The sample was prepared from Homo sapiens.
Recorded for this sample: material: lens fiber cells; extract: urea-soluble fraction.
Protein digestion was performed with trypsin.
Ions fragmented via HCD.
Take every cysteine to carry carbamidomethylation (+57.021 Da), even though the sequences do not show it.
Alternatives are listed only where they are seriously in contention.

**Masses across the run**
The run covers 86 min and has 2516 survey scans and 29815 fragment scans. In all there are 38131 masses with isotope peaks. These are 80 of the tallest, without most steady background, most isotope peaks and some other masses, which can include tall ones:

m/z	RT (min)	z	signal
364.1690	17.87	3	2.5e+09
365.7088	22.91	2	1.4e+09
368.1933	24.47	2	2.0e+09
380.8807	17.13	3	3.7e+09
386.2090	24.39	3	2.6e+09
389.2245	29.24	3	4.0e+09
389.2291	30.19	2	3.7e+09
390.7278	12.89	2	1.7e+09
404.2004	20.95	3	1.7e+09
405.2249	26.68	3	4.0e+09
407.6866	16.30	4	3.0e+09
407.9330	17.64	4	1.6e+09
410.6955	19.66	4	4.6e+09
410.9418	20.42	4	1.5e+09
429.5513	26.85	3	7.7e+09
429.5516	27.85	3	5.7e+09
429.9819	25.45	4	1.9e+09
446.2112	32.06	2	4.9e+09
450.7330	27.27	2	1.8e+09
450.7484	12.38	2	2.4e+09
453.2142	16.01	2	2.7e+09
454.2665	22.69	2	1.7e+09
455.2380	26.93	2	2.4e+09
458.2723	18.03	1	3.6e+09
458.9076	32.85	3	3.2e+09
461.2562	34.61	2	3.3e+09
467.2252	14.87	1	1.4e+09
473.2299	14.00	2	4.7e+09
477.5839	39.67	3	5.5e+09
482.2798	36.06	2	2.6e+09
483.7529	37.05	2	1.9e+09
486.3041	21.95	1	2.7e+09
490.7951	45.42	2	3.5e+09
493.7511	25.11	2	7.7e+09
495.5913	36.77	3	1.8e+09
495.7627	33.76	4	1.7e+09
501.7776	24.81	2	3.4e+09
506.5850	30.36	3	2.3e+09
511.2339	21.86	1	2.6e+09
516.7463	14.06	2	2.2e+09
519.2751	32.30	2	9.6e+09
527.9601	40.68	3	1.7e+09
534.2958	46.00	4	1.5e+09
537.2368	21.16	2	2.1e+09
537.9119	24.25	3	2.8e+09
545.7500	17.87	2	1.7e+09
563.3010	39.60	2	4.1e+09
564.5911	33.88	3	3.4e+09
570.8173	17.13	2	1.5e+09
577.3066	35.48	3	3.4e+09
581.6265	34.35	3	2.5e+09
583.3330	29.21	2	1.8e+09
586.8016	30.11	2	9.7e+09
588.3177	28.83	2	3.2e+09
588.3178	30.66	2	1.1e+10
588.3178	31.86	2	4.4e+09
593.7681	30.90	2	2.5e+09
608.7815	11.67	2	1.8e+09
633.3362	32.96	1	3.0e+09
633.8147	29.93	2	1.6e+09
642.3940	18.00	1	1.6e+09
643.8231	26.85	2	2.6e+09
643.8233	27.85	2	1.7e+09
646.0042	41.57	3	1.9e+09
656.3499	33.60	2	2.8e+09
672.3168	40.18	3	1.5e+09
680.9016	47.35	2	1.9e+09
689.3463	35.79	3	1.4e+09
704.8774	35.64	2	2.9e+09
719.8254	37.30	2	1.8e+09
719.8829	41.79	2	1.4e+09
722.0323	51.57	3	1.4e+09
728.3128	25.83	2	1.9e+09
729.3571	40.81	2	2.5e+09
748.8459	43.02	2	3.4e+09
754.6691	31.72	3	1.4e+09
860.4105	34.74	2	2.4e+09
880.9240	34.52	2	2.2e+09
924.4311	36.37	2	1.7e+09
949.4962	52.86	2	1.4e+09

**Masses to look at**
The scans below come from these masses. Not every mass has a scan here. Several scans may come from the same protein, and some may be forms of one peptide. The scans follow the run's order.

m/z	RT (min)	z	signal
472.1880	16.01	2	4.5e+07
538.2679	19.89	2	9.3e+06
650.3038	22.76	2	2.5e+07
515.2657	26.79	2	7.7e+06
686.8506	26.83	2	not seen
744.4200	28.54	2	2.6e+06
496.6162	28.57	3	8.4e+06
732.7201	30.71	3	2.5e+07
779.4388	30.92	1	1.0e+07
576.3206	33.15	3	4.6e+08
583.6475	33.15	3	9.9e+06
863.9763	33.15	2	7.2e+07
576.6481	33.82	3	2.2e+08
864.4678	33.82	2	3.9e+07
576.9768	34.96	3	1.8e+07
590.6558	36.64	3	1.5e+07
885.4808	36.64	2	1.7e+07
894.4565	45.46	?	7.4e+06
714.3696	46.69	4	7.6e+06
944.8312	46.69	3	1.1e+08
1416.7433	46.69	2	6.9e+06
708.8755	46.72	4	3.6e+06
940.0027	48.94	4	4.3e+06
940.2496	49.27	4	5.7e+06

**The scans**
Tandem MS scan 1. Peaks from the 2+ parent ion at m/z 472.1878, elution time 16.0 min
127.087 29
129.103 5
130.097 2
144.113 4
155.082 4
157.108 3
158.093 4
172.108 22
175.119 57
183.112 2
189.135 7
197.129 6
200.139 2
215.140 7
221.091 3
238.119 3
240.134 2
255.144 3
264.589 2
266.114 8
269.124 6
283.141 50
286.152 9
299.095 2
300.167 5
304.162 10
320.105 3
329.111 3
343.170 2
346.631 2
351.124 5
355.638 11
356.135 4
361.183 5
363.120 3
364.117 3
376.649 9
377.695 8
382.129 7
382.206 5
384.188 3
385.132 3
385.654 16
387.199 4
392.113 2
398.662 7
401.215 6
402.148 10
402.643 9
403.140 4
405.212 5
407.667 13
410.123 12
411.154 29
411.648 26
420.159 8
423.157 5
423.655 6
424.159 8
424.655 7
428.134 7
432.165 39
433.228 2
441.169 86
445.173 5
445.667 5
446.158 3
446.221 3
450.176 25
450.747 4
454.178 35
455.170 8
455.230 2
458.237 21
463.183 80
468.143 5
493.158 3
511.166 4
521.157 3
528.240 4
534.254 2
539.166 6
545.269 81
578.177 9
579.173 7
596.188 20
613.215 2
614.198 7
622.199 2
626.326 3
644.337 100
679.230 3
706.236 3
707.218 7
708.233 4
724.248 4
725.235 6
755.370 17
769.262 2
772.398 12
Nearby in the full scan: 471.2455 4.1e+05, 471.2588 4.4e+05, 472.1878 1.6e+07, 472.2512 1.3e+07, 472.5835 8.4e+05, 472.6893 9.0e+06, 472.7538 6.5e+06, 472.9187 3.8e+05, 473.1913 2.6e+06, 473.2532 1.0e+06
Best hit: no confident match

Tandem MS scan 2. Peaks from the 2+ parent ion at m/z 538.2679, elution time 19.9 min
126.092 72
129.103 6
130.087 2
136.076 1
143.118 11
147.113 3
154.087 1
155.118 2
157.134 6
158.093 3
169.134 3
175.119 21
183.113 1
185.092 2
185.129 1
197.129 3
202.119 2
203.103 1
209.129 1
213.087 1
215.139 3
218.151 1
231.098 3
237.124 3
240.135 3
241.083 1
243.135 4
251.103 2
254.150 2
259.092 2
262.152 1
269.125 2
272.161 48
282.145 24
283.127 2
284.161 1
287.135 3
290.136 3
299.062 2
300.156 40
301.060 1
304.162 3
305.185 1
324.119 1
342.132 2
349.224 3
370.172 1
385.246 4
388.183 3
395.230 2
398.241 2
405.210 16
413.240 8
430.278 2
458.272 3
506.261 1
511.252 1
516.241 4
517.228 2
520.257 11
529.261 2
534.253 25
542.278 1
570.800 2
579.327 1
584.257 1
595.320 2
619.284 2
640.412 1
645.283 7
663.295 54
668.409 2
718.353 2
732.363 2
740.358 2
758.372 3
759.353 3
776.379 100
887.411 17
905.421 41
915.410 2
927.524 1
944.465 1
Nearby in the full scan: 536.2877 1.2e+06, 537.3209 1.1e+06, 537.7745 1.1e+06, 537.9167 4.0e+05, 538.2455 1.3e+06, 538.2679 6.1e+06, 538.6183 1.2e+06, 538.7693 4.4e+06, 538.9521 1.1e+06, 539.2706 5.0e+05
Best hit: K(+42.01)EIEETER [strong]
From: Filensin (BFSP1, Q12934)
Identified fragments:
- 126.092: immonium K(ac)-NH3
- 143.118: a1
- 158.093: y1-NH3
- 175.119: y1
- 203.103: ET-CO internal
- 213.087: ET-H2O internal
- 215.139: EI-CO internal
- 231.098: ET internal
- 241.083: EE-H2O internal
- 243.135: EI internal
- 259.092: EE internal
- 272.161: a2
- 282.145: b2-H2O
- 283.127: b2-NH3
- 287.135: y2-NH3
- 300.156: b2
- 304.162: y2
- 385.246: a3
- 388.183: y3-NH3
- 395.230: b3-H2O
- 405.210: y3
- 413.240: b3
- 516.241: y4-H2O
- 517.228: y4-NH3
- 529.261: parent-H2O++
- 534.253: y4
- 542.278: b4
- 645.283: y5-H2O
- 663.295: y5
- 758.372: y6-H2O
- 759.353: y6-NH3
- 776.379: y6
- 887.411: y7-H2O
- 905.421: y7

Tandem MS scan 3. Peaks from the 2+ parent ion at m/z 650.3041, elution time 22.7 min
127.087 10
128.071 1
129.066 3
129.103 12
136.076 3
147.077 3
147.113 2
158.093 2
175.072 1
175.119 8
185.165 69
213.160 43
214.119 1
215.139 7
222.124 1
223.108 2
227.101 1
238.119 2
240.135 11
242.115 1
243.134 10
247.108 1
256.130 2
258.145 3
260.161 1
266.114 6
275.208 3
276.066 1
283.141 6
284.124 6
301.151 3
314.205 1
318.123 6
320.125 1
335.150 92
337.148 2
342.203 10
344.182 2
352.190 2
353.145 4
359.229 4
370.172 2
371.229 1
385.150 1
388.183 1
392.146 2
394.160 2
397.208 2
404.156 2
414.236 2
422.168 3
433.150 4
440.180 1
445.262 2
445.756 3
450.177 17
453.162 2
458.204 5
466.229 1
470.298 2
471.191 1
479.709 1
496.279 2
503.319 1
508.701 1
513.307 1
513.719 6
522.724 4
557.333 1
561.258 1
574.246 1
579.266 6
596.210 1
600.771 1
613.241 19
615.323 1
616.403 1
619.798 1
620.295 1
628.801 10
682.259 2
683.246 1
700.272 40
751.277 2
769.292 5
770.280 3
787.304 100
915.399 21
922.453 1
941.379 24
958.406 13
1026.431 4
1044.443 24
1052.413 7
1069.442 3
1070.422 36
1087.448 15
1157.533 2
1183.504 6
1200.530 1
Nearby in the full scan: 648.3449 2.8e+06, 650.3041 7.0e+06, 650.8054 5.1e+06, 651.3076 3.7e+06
Best hit: VLEK(+43.01)SSYDCR [strong]
From: Filensin (BFSP1, Q12934)
Identified fragments:
- 136.076: immonium Y
- 147.077: SS-CO internal
- 158.093: y1-NH3
- 175.072: SS internal
- 175.119: y1
- 185.165: a2
- 213.160: b2
- 215.139: LE-CO internal
- 243.134: LE internal
- 276.066: DC internal
- 283.141: EK(+43.01)-H2O internal
- 301.151: EK(+43.01) internal
- 314.205: a3
- 318.123: y2-NH3
- 335.150: y2
- 342.203: b3
- 370.172: EK(+43.01)S-H2O internal
- 385.150: y6-H2O++
- 388.183: EK(+43.01)S internal
- 394.160: y6++
- 414.236: LEK(+43.01) internal
- 433.150: y3-NH3
- 450.177: y3
- 453.162: SSYD internal
- 471.191: y7-NH3++
- 479.709: y7++
- 496.279: b4-NH3
- 513.307: b4
- 596.210: y4-NH3
- 600.771: y9++
- 613.241: y4
- 682.259: y5-H2O
- 683.246: y5-NH3
- 700.272: y5
- 769.292: y6-H2O
- 770.280: y6-NH3
- 787.304: y6
- 941.379: y7-NH3
- 958.406: y7
- 1069.442: y8-H2O
- 1070.422: y8-NH3
- 1087.448: y8
- 1183.504: y9-NH3
- 1200.530: y9

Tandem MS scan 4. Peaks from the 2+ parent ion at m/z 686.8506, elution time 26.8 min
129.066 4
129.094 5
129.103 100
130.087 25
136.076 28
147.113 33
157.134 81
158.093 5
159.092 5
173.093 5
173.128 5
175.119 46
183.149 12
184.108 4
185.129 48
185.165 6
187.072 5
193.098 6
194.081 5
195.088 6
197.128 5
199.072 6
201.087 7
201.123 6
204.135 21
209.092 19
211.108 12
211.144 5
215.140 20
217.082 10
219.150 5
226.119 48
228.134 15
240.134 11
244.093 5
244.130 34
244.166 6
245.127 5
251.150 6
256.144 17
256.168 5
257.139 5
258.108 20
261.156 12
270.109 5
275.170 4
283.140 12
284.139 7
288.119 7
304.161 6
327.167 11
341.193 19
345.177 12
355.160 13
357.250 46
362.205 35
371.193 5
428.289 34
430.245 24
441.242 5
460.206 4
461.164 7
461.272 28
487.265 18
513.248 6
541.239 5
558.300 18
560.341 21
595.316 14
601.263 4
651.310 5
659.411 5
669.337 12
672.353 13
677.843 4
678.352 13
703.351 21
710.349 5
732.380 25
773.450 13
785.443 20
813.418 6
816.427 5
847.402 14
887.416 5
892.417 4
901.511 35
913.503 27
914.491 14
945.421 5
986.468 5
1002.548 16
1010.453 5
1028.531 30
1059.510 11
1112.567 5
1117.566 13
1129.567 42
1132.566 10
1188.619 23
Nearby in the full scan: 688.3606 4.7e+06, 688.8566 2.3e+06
Best hit: DKTN(+0.98)GALEDAPLK [very strong]
From: Filensin (BFSP1, Q12934)
Identified fragments:
- 129.103: y1-H2O
- 130.087: y1-NH3
- 147.113: y1
- 226.119: b2-H2O
- 244.093: N(+0.98)GA internal
- 244.130: b2
- 327.167: b3-H2O
- 345.177: b3
- 357.250: y3
- 371.193: GALE internal
- 428.289: y4
- 460.206: b4
- 672.353: y6
- 677.843: parent-H2O++
- 785.443: y7
- 913.503: y9
- 945.421: b9
- 1028.531: y10
- 1129.567: y11

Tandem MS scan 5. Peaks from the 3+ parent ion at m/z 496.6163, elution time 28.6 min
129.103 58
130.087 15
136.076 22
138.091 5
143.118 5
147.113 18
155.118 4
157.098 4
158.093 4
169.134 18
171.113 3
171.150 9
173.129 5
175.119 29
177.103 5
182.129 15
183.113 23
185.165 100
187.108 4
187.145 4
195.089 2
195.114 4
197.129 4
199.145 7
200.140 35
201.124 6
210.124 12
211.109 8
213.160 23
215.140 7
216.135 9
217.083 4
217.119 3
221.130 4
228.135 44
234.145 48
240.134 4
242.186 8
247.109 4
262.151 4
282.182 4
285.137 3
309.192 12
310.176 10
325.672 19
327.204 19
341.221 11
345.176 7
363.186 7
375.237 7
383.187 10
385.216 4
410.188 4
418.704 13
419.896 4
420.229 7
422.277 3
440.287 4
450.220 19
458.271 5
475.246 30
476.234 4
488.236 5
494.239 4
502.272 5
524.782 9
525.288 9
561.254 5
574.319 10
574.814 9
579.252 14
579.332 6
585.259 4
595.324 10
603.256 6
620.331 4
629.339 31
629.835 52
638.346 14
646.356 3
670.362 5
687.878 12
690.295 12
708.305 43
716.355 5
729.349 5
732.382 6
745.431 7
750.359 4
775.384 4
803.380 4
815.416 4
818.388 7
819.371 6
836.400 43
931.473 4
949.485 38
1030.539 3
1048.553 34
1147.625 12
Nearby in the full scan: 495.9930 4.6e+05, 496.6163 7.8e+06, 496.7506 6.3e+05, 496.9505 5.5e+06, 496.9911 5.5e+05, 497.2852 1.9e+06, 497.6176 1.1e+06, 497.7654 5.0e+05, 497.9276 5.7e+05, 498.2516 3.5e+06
Best hit: LVQVVLKEESESK [very strong]
From: Filensin (BFSP1, Q12934)
Identified fragments:
- 129.103: y1-H2O
- 130.087: y1-NH3
- 147.113: y1
- 171.150: VV-CO internal
- 185.165: a2
- 199.145: VV internal
- 200.140: VQ-CO internal
- 213.160: b2
- 216.135: y2-H2O
- 217.083: ES internal
- 217.119: y2-NH3
- 228.135: VQ internal
- 234.145: y2
- 242.186: LK internal
- 327.204: VQV internal
- 341.221: b3
- 345.176: y3-H2O
- 363.186: y3
- 410.188: y7-NH3++
- 418.704: y7++
- 422.277: b4-H2O
- 440.287: b4
- 450.220: y4
- 475.246: y8++
- 524.782: y9++
- 525.288: y9++ M+1
- 561.254: y5-H2O
- 574.319: y10++
- 629.339: y11-H2O++
- 629.835: y11-NH3++
- 638.346: y11++
- 687.878: y12++
- 690.295: y6-H2O
- 708.305: y6
- 818.388: y7-H2O
- 819.371: y7-NH3
- 836.400: y7
- 931.473: y8-H2O
- 949.485: y8
- 1030.539: y9-H2O
- 1048.553: y9
- 1147.625: y10

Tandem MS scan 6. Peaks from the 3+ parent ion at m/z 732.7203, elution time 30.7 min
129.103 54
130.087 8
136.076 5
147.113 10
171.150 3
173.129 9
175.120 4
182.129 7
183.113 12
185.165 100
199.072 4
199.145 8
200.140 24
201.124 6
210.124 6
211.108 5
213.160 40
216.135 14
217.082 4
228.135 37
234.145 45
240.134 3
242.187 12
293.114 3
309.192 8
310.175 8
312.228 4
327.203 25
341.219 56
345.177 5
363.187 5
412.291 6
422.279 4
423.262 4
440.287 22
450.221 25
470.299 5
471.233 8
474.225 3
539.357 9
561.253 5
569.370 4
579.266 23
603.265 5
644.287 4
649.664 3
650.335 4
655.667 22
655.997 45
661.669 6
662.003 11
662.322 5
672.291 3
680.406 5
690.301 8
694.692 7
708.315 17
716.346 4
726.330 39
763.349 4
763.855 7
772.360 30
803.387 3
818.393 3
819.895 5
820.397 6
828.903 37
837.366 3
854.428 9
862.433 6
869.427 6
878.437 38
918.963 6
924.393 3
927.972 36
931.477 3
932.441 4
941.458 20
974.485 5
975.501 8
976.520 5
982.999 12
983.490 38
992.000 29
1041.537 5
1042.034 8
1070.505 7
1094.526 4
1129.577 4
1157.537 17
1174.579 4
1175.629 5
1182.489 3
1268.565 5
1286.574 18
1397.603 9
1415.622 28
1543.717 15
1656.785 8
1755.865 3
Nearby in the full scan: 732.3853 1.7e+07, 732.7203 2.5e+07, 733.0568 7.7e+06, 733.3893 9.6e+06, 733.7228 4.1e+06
Best hit: LVQVVLKEESESKFESESK at M+1 [very strong]
From: Filensin (BFSP1, Q12934)
Identified fragments:
- 129.103: y1-H2O
- 130.087: y1-NH3
- 147.113: y1
- 171.150: VV-CO internal
- 185.165: a2
- 199.072: ES-H2O internal
- 199.145: VV internal
- 200.140: VQ-CO internal
- 213.160: b2
- 216.135: y2-H2O
- 217.082: ES internal
- 228.135: VQ internal
- 234.145: y2
- 242.187: LK internal
- 312.228: VVL internal
- 327.203: VQV internal
- 341.219: b3
- 345.177: y3-H2O
- 363.187: y3
- 412.291: a4
- 422.279: b4-H2O
- 423.262: b4-NH3
- 440.287: b4
- 450.221: y4
- 470.299: VLKE internal
- 471.233: y8++
- 539.357: b5
- 561.253: y5-H2O
- 579.266: y5
- 661.669: y17+++
- 662.003: y17+++ M+1
- 694.692: y18+++
- 708.315: y12++
- 726.330: y6
- 763.349: y13-H2O++
- 763.855: y13-NH3++
- 772.360: y13++
- 819.895: y14-H2O++
- 820.397: y14-NH3++
- 828.903: y14++
- 854.428: y7
- 869.427: y15-H2O++
- 878.437: y15++
- 918.963: y16-H2O++
- 927.972: y16++
- 941.458: y8
- 982.999: y17-H2O++
- 983.490: y17-NH3++
- 992.000: y17++
- 1041.537: y18++
- 1042.034: y18++ M+1
- 1070.505: y9
- 1157.537: y10
- 1268.565: y11-H2O
- 1286.574: y11
- 1397.603: y12-H2O
- 1415.622: y12
- 1543.717: y13
- 1656.785: y14
- 1755.865: y15

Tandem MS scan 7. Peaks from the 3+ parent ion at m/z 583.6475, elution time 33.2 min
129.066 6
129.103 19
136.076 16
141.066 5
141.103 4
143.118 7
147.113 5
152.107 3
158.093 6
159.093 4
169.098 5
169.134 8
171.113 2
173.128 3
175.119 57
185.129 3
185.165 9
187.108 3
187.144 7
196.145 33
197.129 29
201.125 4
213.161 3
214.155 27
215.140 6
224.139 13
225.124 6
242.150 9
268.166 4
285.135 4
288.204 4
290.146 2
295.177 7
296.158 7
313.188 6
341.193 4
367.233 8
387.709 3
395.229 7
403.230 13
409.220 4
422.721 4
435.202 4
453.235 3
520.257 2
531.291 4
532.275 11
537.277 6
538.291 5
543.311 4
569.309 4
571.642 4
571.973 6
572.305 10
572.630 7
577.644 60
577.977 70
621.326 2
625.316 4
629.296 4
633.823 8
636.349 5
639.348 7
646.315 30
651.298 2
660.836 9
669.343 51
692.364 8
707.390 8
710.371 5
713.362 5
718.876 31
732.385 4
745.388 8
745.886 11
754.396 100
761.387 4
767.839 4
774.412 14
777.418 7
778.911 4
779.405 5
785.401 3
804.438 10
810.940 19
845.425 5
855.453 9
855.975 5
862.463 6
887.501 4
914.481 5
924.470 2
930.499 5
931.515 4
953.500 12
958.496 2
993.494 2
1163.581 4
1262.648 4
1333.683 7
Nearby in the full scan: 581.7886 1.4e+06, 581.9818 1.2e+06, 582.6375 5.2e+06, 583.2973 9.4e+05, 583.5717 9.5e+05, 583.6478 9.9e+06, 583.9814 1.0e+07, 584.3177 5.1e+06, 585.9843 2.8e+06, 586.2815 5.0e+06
Best hit: not identified

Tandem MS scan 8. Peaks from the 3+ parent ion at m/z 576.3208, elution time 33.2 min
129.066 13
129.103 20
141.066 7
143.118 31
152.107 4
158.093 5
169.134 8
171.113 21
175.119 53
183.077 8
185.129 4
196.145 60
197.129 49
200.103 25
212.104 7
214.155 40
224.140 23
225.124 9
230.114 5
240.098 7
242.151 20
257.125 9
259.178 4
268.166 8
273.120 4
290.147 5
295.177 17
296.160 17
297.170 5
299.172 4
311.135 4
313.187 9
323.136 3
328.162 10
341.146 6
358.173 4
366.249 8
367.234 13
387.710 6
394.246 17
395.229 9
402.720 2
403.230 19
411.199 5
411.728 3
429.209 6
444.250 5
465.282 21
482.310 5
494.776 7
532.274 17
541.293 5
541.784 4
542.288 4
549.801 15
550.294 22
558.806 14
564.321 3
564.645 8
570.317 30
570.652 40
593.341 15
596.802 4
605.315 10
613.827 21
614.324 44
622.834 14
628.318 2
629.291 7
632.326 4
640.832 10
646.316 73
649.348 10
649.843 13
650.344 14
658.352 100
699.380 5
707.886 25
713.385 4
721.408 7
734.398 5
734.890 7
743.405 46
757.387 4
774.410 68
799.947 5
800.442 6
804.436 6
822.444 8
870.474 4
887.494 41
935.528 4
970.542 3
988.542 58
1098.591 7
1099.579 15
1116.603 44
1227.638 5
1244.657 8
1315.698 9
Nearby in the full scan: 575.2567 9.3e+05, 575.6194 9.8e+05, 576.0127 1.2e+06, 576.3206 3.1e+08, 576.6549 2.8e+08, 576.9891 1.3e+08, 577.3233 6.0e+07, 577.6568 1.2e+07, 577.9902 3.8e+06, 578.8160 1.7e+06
Best hit: QLAVAQQTLKNELDR [very strong]
From: Filensin (BFSP1, Q12934)
Identified fragments:
- 143.118: AV-CO internal
- 158.093: y1-NH3
- 171.113: AV internal
- 175.119: y1
- 185.129: LA internal
- 200.103: AQ internal
- 212.104: QT-H2O internal
- 214.155: a2
- 224.140: b2-H2O
- 225.124: b2-NH3
- 230.114: QT internal
- 242.151: b2
- 257.125: QQ internal
- 273.120: y2-NH3
- 290.147: y2
- 295.177: b3-H2O
- 296.160: b3-NH3
- 299.172: VAQ internal
- 313.187: b3
- 328.162: AQQ internal
- 358.173: QQT internal
- 387.710: y6++
- 394.246: b4-H2O
- 395.229: b4-NH3
- 403.230: y3
- 429.209: AQQT internal
- 444.250: y7++
- 465.282: b5-H2O
- 494.776: y8++
- 532.274: y4
- 549.801: y9-H2O++
- 550.294: y9-NH3++
- 558.806: y9++
- 570.317: parent-H2O+++
- 570.652: parent-H2O+++ M+1
- 593.341: b6-H2O
- 613.827: y10-H2O++
- 614.324: y10-NH3++
- 622.834: y10++
- 629.291: y5-NH3
- 646.316: y5
- 649.348: y11-H2O++
- 649.843: y11-NH3++
- 650.344: y11-NH3++ M+1
- 658.352: y11++
- 699.380: y12-NH3++
- 707.886: y12++
- 734.398: y13-H2O++
- 734.890: y13-NH3++
- 743.405: y13++
- 757.387: y6-NH3
- 774.410: y6
- 799.947: y14++
- 800.442: y14++ M+1
- 822.444: b8-H2O
- 870.474: y7-NH3
- 887.494: y7
- 935.528: b9-H2O
- 988.542: y8
- 1098.591: y9-H2O
- 1099.579: y9-NH3
- 1116.603: y9
- 1227.638: y10-NH3
- 1244.657: y10
- 1315.698: y11

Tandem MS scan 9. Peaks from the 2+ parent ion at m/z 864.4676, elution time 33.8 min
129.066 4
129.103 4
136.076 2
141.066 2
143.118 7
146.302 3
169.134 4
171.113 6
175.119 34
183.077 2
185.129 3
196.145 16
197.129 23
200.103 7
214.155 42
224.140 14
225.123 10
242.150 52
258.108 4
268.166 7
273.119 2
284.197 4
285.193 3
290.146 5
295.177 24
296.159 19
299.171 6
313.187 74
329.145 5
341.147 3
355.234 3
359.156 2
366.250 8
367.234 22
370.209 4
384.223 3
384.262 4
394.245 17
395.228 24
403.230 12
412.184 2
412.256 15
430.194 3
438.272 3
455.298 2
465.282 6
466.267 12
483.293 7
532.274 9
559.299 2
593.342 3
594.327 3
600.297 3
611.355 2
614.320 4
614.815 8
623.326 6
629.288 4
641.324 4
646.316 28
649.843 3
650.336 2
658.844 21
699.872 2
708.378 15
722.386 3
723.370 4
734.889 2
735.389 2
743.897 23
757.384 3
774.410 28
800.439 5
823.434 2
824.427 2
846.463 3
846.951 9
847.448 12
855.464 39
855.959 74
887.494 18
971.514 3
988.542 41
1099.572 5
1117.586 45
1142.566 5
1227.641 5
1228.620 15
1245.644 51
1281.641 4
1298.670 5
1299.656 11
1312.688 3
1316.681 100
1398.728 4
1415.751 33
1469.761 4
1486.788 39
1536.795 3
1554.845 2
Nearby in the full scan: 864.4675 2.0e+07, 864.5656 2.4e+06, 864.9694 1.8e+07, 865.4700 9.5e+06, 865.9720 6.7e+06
Relative to scan 8, the neutral mass is about 0.98 Da heavier. Recurring here: scan 8's y1, y2, y3, y4, y5, y6, y7 and y8. Shifted by that mass, divided by the ion's charge: that scan's y9 to 1117.586, y9++ to 559.299, y10 to 1245.644, y10++ to 623.326, y11 to 1316.681.
Best hit: QLAVAQQ(+0.98)TLKNELDR [very strong]
From: Filensin (BFSP1, Q12934)
Identified fragments:
- 143.118: AV-CO internal
- 171.113: AV internal
- 175.119: y1
- 185.129: LA internal
- 200.103: AQ internal
- 214.155: a2
- 224.140: b2-H2O
- 225.123: b2-NH3
- 242.150: b2
- 258.108: QQ(+0.98) internal
- 273.119: y2-NH3
- 284.197: LAV internal
- 285.193: a3
- 290.146: y2
- 295.177: b3-H2O
- 296.159: b3-NH3
- 299.171: VAQ internal
- 313.187: b3
- 329.145: AQQ(+0.98) internal
- 341.147: QQ(+0.98)T-H2O internal
- 355.234: LAVA internal
- 359.156: QQ(+0.98)T internal
- 370.209: AVAQ internal
- 384.262: a4
- 394.245: b4-H2O
- 395.228: b4-NH3
- 403.230: y3
- 412.256: b4
- 430.194: AQQ(+0.98)T internal
- 455.298: a5
- 465.282: b5-H2O
- 466.267: b5-NH3
- 483.293: b5
- 532.274: y4
- 559.299: y9++
- 593.342: b6-H2O
- 594.327: b6-NH3
- 611.355: b6
- 614.320: y10-H2O++
- 614.815: y10-NH3++
- 623.326: y10++
- 629.288: y5-NH3
- 646.316: y5
- 649.843: y11-H2O++
- 650.336: y11-NH3++
- 658.844: y11++
- 699.872: y12-NH3++
- 708.378: y12++
- 722.386: b7-H2O
- 723.370: b7-NH3
- 734.889: y13-H2O++
- 735.389: y13-NH3++
- 743.897: y13++
- 757.384: y6-NH3
- 774.410: y6
- 800.439: y14++
- 823.434: b8-H2O
- 855.464: parent-H2O++
- 855.959: parent-NH3++
- 887.494: y7
- 971.514: y8-NH3
- 988.542: y8
- 1099.572: y9-H2O
- 1117.586: y9
- 1227.641: y10-H2O
- 1228.620: y10-NH3
- 1245.644: y10
- 1298.670: y11-H2O
- 1299.656: y11-NH3
- 1316.681: y11
- 1398.728: y12-NH3
- 1415.751: y12
- 1469.761: y13-NH3
- 1486.788: y13
- 1536.795: b14-NH3

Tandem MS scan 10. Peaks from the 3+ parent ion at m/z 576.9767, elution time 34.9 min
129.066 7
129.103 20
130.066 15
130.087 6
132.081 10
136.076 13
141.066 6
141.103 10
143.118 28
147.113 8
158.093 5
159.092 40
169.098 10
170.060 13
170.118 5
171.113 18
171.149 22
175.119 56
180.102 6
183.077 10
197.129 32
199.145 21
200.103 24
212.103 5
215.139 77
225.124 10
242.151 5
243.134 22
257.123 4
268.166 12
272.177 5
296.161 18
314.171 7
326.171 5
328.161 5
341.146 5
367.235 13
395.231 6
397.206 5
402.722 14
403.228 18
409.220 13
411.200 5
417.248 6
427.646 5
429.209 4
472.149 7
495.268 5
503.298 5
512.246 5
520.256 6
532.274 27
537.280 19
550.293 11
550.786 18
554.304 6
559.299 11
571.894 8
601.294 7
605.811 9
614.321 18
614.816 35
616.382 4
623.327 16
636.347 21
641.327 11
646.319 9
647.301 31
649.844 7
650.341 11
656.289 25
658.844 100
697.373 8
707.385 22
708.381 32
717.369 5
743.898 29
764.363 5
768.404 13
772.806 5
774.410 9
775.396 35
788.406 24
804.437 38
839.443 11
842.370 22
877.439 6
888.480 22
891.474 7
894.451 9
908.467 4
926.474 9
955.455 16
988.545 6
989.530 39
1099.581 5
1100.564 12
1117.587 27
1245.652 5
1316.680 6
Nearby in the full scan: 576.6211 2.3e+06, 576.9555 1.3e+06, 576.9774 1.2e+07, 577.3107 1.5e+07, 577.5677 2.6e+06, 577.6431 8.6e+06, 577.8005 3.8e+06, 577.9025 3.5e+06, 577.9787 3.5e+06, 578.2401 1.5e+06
Compared with scan 9, this peptide measures about 0.99 Da heavier. Recurring here: that scan's y9, y9++, y10, y10++, y11, y11++, y12++ and y13++. Moved by the same mass: scan 9's b2 to 243.134, b3 to 314.171, y5 to 647.301, y6 to 775.396, y7 to 888.480.
Best hit: Q(+0.98)LAVAQQTLKN(+0.98)ELDR [very strong]
From: Filensin (BFSP1, Q12934)
Identified fragments:
- 143.118: AV-CO internal
- 158.093: y1-NH3
- 171.113: AV internal
- 175.119: y1
- 200.103: AQ internal
- 215.139: a2
- 225.124: b2-H2O
- 242.151: AVA internal
- 243.134: b2
- 257.123: QQ internal
- 296.161: b3-H2O
- 314.171: b3
- 328.161: AQQ internal
- 395.231: b4-H2O
- 403.228: y3
- 429.209: AQQT internal
- 495.268: y8++
- 532.274: y4
- 550.293: y9-H2O++
- 550.786: y9-NH3++
- 559.299: y9++
- 614.321: y10-H2O++
- 614.816: y10-NH3++
- 623.327: y10++
- 647.301: y5
- 649.844: y11-H2O++
- 658.844: y11++
- 708.381: y12++
- 743.898: y13++
- 775.396: y6
- 888.480: y7
- 989.530: y8
- 1099.581: y9-H2O
- 1100.564: y9-NH3
- 1117.587: y9
- 1245.652: y10
- 1316.680: y11

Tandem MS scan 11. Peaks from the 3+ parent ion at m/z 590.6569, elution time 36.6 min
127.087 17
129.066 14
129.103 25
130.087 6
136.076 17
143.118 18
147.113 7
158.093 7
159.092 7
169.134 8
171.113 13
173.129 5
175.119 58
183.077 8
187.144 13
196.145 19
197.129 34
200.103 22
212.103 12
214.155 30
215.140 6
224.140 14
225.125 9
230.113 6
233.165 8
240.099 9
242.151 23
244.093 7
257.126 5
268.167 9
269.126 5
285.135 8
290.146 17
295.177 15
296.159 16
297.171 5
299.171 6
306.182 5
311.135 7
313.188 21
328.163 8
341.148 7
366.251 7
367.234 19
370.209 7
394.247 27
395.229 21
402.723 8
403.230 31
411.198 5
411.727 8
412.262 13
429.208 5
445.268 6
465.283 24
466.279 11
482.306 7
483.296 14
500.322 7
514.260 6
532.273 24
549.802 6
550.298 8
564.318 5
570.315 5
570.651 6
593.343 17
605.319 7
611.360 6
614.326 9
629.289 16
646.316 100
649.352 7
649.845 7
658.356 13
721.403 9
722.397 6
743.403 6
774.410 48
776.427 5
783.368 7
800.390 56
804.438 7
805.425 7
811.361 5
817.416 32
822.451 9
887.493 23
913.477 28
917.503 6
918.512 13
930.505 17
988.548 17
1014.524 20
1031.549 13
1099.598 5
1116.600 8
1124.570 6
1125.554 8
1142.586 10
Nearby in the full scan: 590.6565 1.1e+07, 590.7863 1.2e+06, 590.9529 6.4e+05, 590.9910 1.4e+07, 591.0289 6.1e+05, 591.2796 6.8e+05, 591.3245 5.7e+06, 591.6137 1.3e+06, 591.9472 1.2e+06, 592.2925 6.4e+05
Against scan 8, the neutral mass is about 43.01 Da heavier. Shared peaks include that scan's b2, b3, y1, y2, y3, y4 and y5. Moved by the same mass: scan 8's y6 to 817.416, y7 to 930.505, y8 to 1031.549.
Best hit: QLAVAQQTLK(+43.01)NELDR [strong]
From: Filensin (BFSP1, Q12934)
Identified fragments:
- 143.118: AV-CO internal
- 158.093: y1-NH3
- 171.113: AV internal
- 175.119: y1
- 187.144: TL-CO internal
- 197.129: TL-H2O internal
- 200.103: AQ internal
- 212.103: QT-H2O internal
- 214.155: a2
- 215.140: TL internal
- 224.140: b2-H2O
- 225.125: b2-NH3
- 230.113: QT internal
- 242.151: b2
- 244.093: NE internal
- 257.126: QQ internal
- 290.146: y2
- 295.177: b3-H2O
- 296.159: b3-NH3
- 299.171: VAQ internal
- 313.188: b3
- 328.163: AQQ internal
- 370.209: AVAQ internal
- 394.247: b4-H2O
- 395.229: b4-NH3
- 403.230: y3
- 412.262: b4
- 429.208: AQQT internal
- 465.283: b5-H2O
- 483.296: b5
- 514.260: y4-H2O
- 532.273: y4
- 593.343: b6-H2O
- 611.360: b6
- 629.289: y5-NH3
- 646.316: y5
- 721.403: b7-H2O
- 800.390: y6-NH3
- 817.416: y6
- 822.451: b8-H2O
- 913.477: y7-NH3
- 930.505: y7
- 1014.524: y8-NH3
- 1031.549: y8
- 1142.586: y9-NH3

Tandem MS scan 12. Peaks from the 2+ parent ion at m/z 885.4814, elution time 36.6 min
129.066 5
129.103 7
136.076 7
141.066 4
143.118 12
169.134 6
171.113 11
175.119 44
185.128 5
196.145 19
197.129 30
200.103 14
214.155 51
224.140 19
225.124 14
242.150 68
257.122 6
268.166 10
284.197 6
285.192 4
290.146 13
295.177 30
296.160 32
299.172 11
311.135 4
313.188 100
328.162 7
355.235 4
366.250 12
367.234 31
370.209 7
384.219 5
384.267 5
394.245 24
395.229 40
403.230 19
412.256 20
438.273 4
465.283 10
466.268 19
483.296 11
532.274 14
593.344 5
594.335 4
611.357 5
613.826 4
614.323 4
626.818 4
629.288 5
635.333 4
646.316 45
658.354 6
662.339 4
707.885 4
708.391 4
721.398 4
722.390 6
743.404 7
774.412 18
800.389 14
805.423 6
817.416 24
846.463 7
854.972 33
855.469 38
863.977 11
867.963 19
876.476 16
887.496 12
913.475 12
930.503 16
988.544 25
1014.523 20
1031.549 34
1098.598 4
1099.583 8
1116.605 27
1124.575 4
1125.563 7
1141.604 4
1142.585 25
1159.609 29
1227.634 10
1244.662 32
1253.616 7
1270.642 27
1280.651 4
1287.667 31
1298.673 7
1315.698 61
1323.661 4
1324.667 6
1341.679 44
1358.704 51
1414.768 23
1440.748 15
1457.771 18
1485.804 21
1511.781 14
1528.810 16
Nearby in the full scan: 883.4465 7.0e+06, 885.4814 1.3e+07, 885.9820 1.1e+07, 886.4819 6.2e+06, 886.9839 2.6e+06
Same neutral mass as scan 11, in a different charge state and at about the same time. The peaks in common include scan 11's y1, y2, y3, y4, y5, y6, y7 and y8.
Best hit: QLAVAQQTLK(+43.01)NELDR [strong]
From: Filensin (BFSP1, Q12934)
Identified fragments:
- 143.118: AV-CO internal
- 171.113: AV internal
- 175.119: y1
- 185.128: LA internal
- 200.103: AQ internal
- 214.155: a2
- 224.140: b2-H2O
- 225.124: b2-NH3
- 242.150: b2
- 284.197: LAV internal
- 285.192: a3
- 290.146: y2
- 295.177: b3-H2O
- 296.160: b3-NH3
- 299.172: VAQ internal
- 313.188: b3
- 328.162: AQQ internal
- 355.235: LAVA internal
- 370.209: AVAQ internal
- 394.245: b4-H2O
- 395.229: b4-NH3
- 403.230: y3
- 412.256: b4
- 465.283: b5-H2O
- 466.268: b5-NH3
- 483.296: b5
- 532.274: y4
- 593.344: b6-H2O
- 611.357: b6
- 629.288: y5-NH3
- 635.333: y10-H2O++
- 646.316: y5
- 721.398: b7-H2O
- 722.390: b7-NH3
- 800.389: y6-NH3
- 817.416: y6
- 876.476: parent-H2O++
- 913.475: y7-NH3
- 930.503: y7
- 1014.523: y8-NH3
- 1031.549: y8
- 1141.604: y9-H2O
- 1142.585: y9-NH3
- 1159.609: y9
- 1270.642: y10-NH3
- 1287.667: y10
- 1341.679: y11-NH3
- 1358.704: y11
- 1440.748: y12-NH3
- 1457.771: y12
- 1511.781: y13-NH3
- 1528.810: y13

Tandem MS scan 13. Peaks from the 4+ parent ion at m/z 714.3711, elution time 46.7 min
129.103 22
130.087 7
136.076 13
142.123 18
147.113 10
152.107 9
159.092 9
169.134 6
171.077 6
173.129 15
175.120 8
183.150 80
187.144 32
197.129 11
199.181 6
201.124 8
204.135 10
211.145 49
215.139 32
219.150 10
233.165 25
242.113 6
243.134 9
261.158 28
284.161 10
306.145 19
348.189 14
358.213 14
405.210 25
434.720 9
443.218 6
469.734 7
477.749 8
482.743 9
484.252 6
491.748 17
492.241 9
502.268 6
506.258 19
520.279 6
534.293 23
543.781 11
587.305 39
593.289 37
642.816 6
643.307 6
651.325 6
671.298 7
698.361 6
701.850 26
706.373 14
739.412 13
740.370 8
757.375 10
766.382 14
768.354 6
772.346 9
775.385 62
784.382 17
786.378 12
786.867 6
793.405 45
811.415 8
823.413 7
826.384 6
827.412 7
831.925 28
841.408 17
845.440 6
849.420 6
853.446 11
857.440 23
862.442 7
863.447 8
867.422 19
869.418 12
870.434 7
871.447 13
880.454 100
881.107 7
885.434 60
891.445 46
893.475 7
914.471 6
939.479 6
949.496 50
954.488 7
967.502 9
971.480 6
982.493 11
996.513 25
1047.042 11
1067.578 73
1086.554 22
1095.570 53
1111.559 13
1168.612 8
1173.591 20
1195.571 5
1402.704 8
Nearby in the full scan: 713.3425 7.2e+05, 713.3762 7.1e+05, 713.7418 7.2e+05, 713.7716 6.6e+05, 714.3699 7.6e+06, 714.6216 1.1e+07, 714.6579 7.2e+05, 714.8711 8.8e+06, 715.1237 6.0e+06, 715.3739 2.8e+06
Best hit: no reliable match

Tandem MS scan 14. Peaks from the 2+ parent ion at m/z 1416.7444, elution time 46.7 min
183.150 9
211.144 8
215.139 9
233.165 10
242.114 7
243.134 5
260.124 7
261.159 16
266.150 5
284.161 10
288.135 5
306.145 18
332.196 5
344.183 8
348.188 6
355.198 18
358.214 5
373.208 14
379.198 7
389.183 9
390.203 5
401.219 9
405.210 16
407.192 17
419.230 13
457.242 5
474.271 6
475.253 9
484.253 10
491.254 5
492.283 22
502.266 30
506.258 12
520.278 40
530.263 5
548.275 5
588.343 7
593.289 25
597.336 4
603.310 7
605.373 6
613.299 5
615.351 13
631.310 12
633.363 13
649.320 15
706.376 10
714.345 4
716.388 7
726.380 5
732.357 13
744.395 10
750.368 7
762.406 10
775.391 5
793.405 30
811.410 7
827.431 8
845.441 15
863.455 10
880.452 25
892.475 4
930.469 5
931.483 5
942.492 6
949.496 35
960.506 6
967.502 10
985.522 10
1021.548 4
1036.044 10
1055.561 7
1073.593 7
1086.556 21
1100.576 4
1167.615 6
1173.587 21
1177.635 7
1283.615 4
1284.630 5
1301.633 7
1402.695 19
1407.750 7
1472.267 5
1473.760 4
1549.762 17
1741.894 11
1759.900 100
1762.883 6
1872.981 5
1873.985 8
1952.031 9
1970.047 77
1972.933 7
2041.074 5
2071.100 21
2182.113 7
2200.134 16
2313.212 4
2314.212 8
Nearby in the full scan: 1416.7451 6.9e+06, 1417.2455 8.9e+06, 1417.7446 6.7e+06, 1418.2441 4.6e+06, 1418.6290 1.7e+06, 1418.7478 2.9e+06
Best hit: LTSAFIETPIPLFTQSHGVSLSTGSGGK [very strong]
From: Filensin (BFSP1, Q12934)
Identified fragments:
- 183.150: PI-CO internal
- 211.144: PI internal
- 215.139: b2
- 242.114: TSA-H2O internal
- 243.134: IE internal
- 260.124: TSA internal
- 261.159: y3
- 284.161: b3-H2O
- 288.135: SAF-H2O internal
- 306.145: SAF internal
- 332.196: AFI internal
- 344.183: IET internal
- 348.188: y4
- 355.198: b4-H2O
- 358.214: PLF internal
- 373.208: b4
- 390.203: FIE internal
- 405.210: y5
- 407.192: TSAF internal
- 419.230: SAFI internal
- 491.254: FIET internal
- 492.283: a5
- 502.266: b5-H2O
- 506.258: y6
- 520.278: b5
- 593.289: y7
- 615.351: b6-H2O
- 633.363: b6
- 706.376: y8
- 744.395: b7-H2O
- 762.406: b7
- 775.391: y16++
- 793.405: y9
- 845.441: b8-H2O
- 863.455: b8
- 880.452: y18++
- 892.475: y10
- 931.483: y11-H2O
- 942.492: b17++
- 949.496: y11
- 960.506: b9
- 985.522: y20++
- 1036.044: y21++
- 1073.593: b10
- 1086.556: y12
- 1100.576: y22++
- 1173.587: y13
- 1284.630: y14-NH3
- 1301.633: y14
- 1402.695: y15
- 1407.750: parent-H2O++
- 1549.762: y16
- 1741.894: y18-H2O
- 1759.900: y18
- 1872.981: y19
- 1873.985: y19 M+1
- 1952.031: y20-H2O
- 1970.047: y20
- 2071.100: y21
- 2182.113: y22-H2O
- 2200.134: y22
- 2313.212: y23
- 2314.212: y23 M+1

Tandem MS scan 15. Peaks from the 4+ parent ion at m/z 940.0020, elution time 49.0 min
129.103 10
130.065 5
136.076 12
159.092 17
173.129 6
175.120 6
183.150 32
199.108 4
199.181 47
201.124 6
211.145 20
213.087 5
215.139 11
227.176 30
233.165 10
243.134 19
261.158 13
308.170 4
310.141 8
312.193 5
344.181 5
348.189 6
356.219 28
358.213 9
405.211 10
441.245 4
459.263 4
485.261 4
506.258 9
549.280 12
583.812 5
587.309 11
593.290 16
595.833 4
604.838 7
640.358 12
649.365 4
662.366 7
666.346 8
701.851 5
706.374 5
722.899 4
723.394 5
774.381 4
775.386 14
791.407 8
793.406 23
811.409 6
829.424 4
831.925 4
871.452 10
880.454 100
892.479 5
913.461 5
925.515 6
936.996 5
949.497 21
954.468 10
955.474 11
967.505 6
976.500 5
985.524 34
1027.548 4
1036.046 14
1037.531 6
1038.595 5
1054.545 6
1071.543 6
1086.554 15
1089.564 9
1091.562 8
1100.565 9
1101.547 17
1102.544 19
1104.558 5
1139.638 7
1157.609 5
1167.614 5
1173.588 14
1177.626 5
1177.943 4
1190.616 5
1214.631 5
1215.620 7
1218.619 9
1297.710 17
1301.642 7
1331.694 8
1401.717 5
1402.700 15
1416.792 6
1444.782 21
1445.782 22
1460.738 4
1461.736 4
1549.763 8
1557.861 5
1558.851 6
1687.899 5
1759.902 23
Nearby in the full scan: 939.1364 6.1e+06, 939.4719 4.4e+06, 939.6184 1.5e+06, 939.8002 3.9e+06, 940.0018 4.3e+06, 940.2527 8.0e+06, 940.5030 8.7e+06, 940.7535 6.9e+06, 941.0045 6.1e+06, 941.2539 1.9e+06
Against scan 14, the neutral mass is about 924.50 Da heavier. Recurring here: scan 14's y15, y16, y16++, y18, y18++, y20++, y21++ and y22++. Shifted by that mass: that scan's b2 to 1139.638 (b10 here), b4 to 1297.710 (b12 here), b5 to 1444.782 (b13 here), b6 to 1557.861 (b14 here).
Best hit: IIEIEGNRLTSAFIETPIPLFTQSHGVSLSTGSGGK [very strong]
From: Filensin (BFSP1, Q12934)
Identified fragments:
- 129.103: y1-H2O
- 173.129: SL-CO internal
- 183.150: PI-CO internal
- 199.108: TP internal
- 199.181: a2
- 201.124: SL internal
- 211.145: PI internal
- 215.139: LT internal
- 227.176: b2
- 243.134: IE internal
- 261.158: y3
- 312.193: TPI internal
- 344.181: IET internal
- 348.189: y4
- 356.219: b3
- 358.213: PLF internal
- 405.211: y5
- 459.263: PLFT internal
- 485.261: IEIE internal
- 506.258: y6
- 587.309: y18+++
- 593.290: y7
- 604.838: b11-H2O++
- 640.358: b12-H2O++
- 649.365: b12++
- 701.851: y15++
- 706.374: y8
- 722.899: b13++
- 723.394: b13++ M+1
- 775.386: y16++
- 793.406: y9
- 831.925: y17++
- 871.452: y18-H2O++
- 880.454: y18++
- 892.479: y10
- 925.515: b8
- 936.996: y19++
- 949.497: y11
- 985.524: y20++
- 1036.046: y21++
- 1038.595: b9
- 1086.554: y12
- 1091.562: y22-H2O++
- 1100.565: y22++
- 1139.638: b10
- 1173.588: y13
- 1297.710: b12
- 1301.642: y14
- 1402.700: y15
- 1416.792: a13
- 1444.782: b13
- 1445.782: b13 M+1
- 1549.763: y16
- 1557.861: b14
- 1558.851: b14 M+1
- 1759.902: y18

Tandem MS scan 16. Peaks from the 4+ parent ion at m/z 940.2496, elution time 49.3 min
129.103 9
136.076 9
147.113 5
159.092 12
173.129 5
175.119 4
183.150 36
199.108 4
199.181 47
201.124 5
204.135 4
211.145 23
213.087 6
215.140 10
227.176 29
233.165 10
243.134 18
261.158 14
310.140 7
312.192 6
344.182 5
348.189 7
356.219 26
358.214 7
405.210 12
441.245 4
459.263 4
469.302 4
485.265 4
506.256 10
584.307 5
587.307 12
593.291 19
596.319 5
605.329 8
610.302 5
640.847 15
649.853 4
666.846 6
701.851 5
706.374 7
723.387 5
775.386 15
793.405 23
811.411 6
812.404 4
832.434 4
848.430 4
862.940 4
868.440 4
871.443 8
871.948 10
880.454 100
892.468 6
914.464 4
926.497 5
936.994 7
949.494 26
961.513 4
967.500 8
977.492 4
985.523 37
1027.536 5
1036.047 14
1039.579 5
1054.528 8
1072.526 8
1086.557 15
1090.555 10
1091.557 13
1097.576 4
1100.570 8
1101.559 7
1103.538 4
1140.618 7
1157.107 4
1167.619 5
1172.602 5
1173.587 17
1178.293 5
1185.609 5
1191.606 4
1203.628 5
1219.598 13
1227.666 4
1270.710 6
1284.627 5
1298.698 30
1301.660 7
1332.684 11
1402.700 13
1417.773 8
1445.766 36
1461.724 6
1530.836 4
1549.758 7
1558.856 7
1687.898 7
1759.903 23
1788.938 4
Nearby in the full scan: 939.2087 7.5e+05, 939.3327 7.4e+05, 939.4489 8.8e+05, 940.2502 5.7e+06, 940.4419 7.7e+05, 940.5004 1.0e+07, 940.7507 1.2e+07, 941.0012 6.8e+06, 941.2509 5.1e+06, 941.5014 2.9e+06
Relative to scan 15, this peptide measures about 0.99 Da heavier. The peaks in common include that scan's y16, y16++, y18, y18++, y19++, y20++, y21++ and y22++. Moved by the same mass, divided by the ion's charge: scan 15's b8 to 926.497, b9 to 1039.579, b10 to 1140.618, b12 to 1298.698, b12++ to 649.853.
Best hit: IIEIEGN(+0.98)RLTSAFIETPIPLFTQSHGVSLSTGSGGK [strong]
From: Filensin (BFSP1, Q12934)
Identified fragments:
- 129.103: y1-H2O
- 147.113: y1
- 173.129: SL-CO internal
- 183.150: PI-CO internal
- 199.108: TP internal
- 199.181: a2
- 201.124: SL internal
- 204.135: y2
- 211.145: PI internal
- 215.140: LT internal
- 227.176: b2
- 243.134: IE internal
- 261.158: y3
- 312.192: TPI internal
- 344.182: IET internal
- 348.189: y4
- 356.219: b3
- 358.214: PLF internal
- 405.210: y5
- 459.263: PLFT internal
- 469.302: b4
- 485.265: IEIE internal
- 506.256: y6
- 593.291: y7
- 605.329: b11-H2O++
- 640.847: b12-H2O++
- 649.853: b12++
- 701.851: y15++
- 706.374: y8
- 723.387: b13++
- 775.386: y16++
- 793.405: y9
- 871.443: y18-H2O++
- 871.948: y18-NH3++
- 880.454: y18++
- 892.468: y10
- 926.497: b8
- 936.994: y19++
- 949.494: y11
- 985.523: y20++
- 1027.536: y21-NH3++
- 1036.047: y21++
- 1039.579: b9
- 1086.557: y12
- 1091.557: y22-H2O++
- 1100.570: y22++
- 1140.618: b10
- 1157.107: y23++
- 1173.587: y13
- 1185.609: b34+++
- 1227.666: b11
- 1270.710: a12
- 1284.627: y14-NH3
- 1298.698: b12
- 1301.660: y14
- 1402.700: y15
- 1417.773: a13
- 1445.766: b13
- 1549.758: y16
- 1558.856: b14
- 1687.898: b15
- 1759.903: y18
- 1788.938: b16

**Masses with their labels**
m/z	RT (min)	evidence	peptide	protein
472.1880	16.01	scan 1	unassigned	-
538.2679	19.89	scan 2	K(+42.01)EIEETER	BFSP1
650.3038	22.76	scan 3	VLEK(+43.01)SSYDCR	BFSP1
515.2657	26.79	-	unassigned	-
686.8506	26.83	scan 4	DKTN(+0.98)GALEDAPLK	BFSP1
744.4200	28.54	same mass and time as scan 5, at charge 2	LVQVVLKEESESK	BFSP1
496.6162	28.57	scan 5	LVQVVLKEESESK	BFSP1
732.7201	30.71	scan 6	LVQVVLKEESESKFESESK at M+1	BFSP1
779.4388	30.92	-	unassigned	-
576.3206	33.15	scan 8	QLAVAQQTLKNELDR	BFSP1
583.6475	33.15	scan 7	unassigned	-
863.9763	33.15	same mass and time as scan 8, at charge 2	QLAVAQQTLKNELDR	BFSP1
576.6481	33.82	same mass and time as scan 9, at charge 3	QLAVAQQ(+0.98)TLKNELDR	BFSP1
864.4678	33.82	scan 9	QLAVAQQ(+0.98)TLKNELDR	BFSP1
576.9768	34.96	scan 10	Q(+0.98)LAVAQQTLKN(+0.98)ELDR	BFSP1
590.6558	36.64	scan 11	QLAVAQQTLK(+43.01)NELDR	BFSP1
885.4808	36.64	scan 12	QLAVAQQTLK(+43.01)NELDR	BFSP1
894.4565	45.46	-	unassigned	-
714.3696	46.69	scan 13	unassigned	-
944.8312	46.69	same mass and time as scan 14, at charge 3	LTSAFIETPIPLFTQSHGVSLSTGSGGK	BFSP1
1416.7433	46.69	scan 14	LTSAFIETPIPLFTQSHGVSLSTGSGGK	BFSP1
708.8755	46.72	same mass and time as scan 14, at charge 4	LTSAFIETPIPLFTQSHGVSLSTGSGGK	BFSP1
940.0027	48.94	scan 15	IIEIEGNRLTSAFIETPIPLFTQSHGVSLSTGSGGK	BFSP1
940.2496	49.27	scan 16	IIEIEGN(+0.98)RLTSAFIETPIPLFTQSHGVSLSTGSGGK	BFSP1

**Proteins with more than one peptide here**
- Scans 2, 3, 4, 5, 6, 8, 9, 10, 11, 12, 14, 15 and 16: 8 peptides of Filensin (BFSP1, Q12934). These scans cover residues 276-308, 312-347, 380-392 and 399-417 of its 665 residues.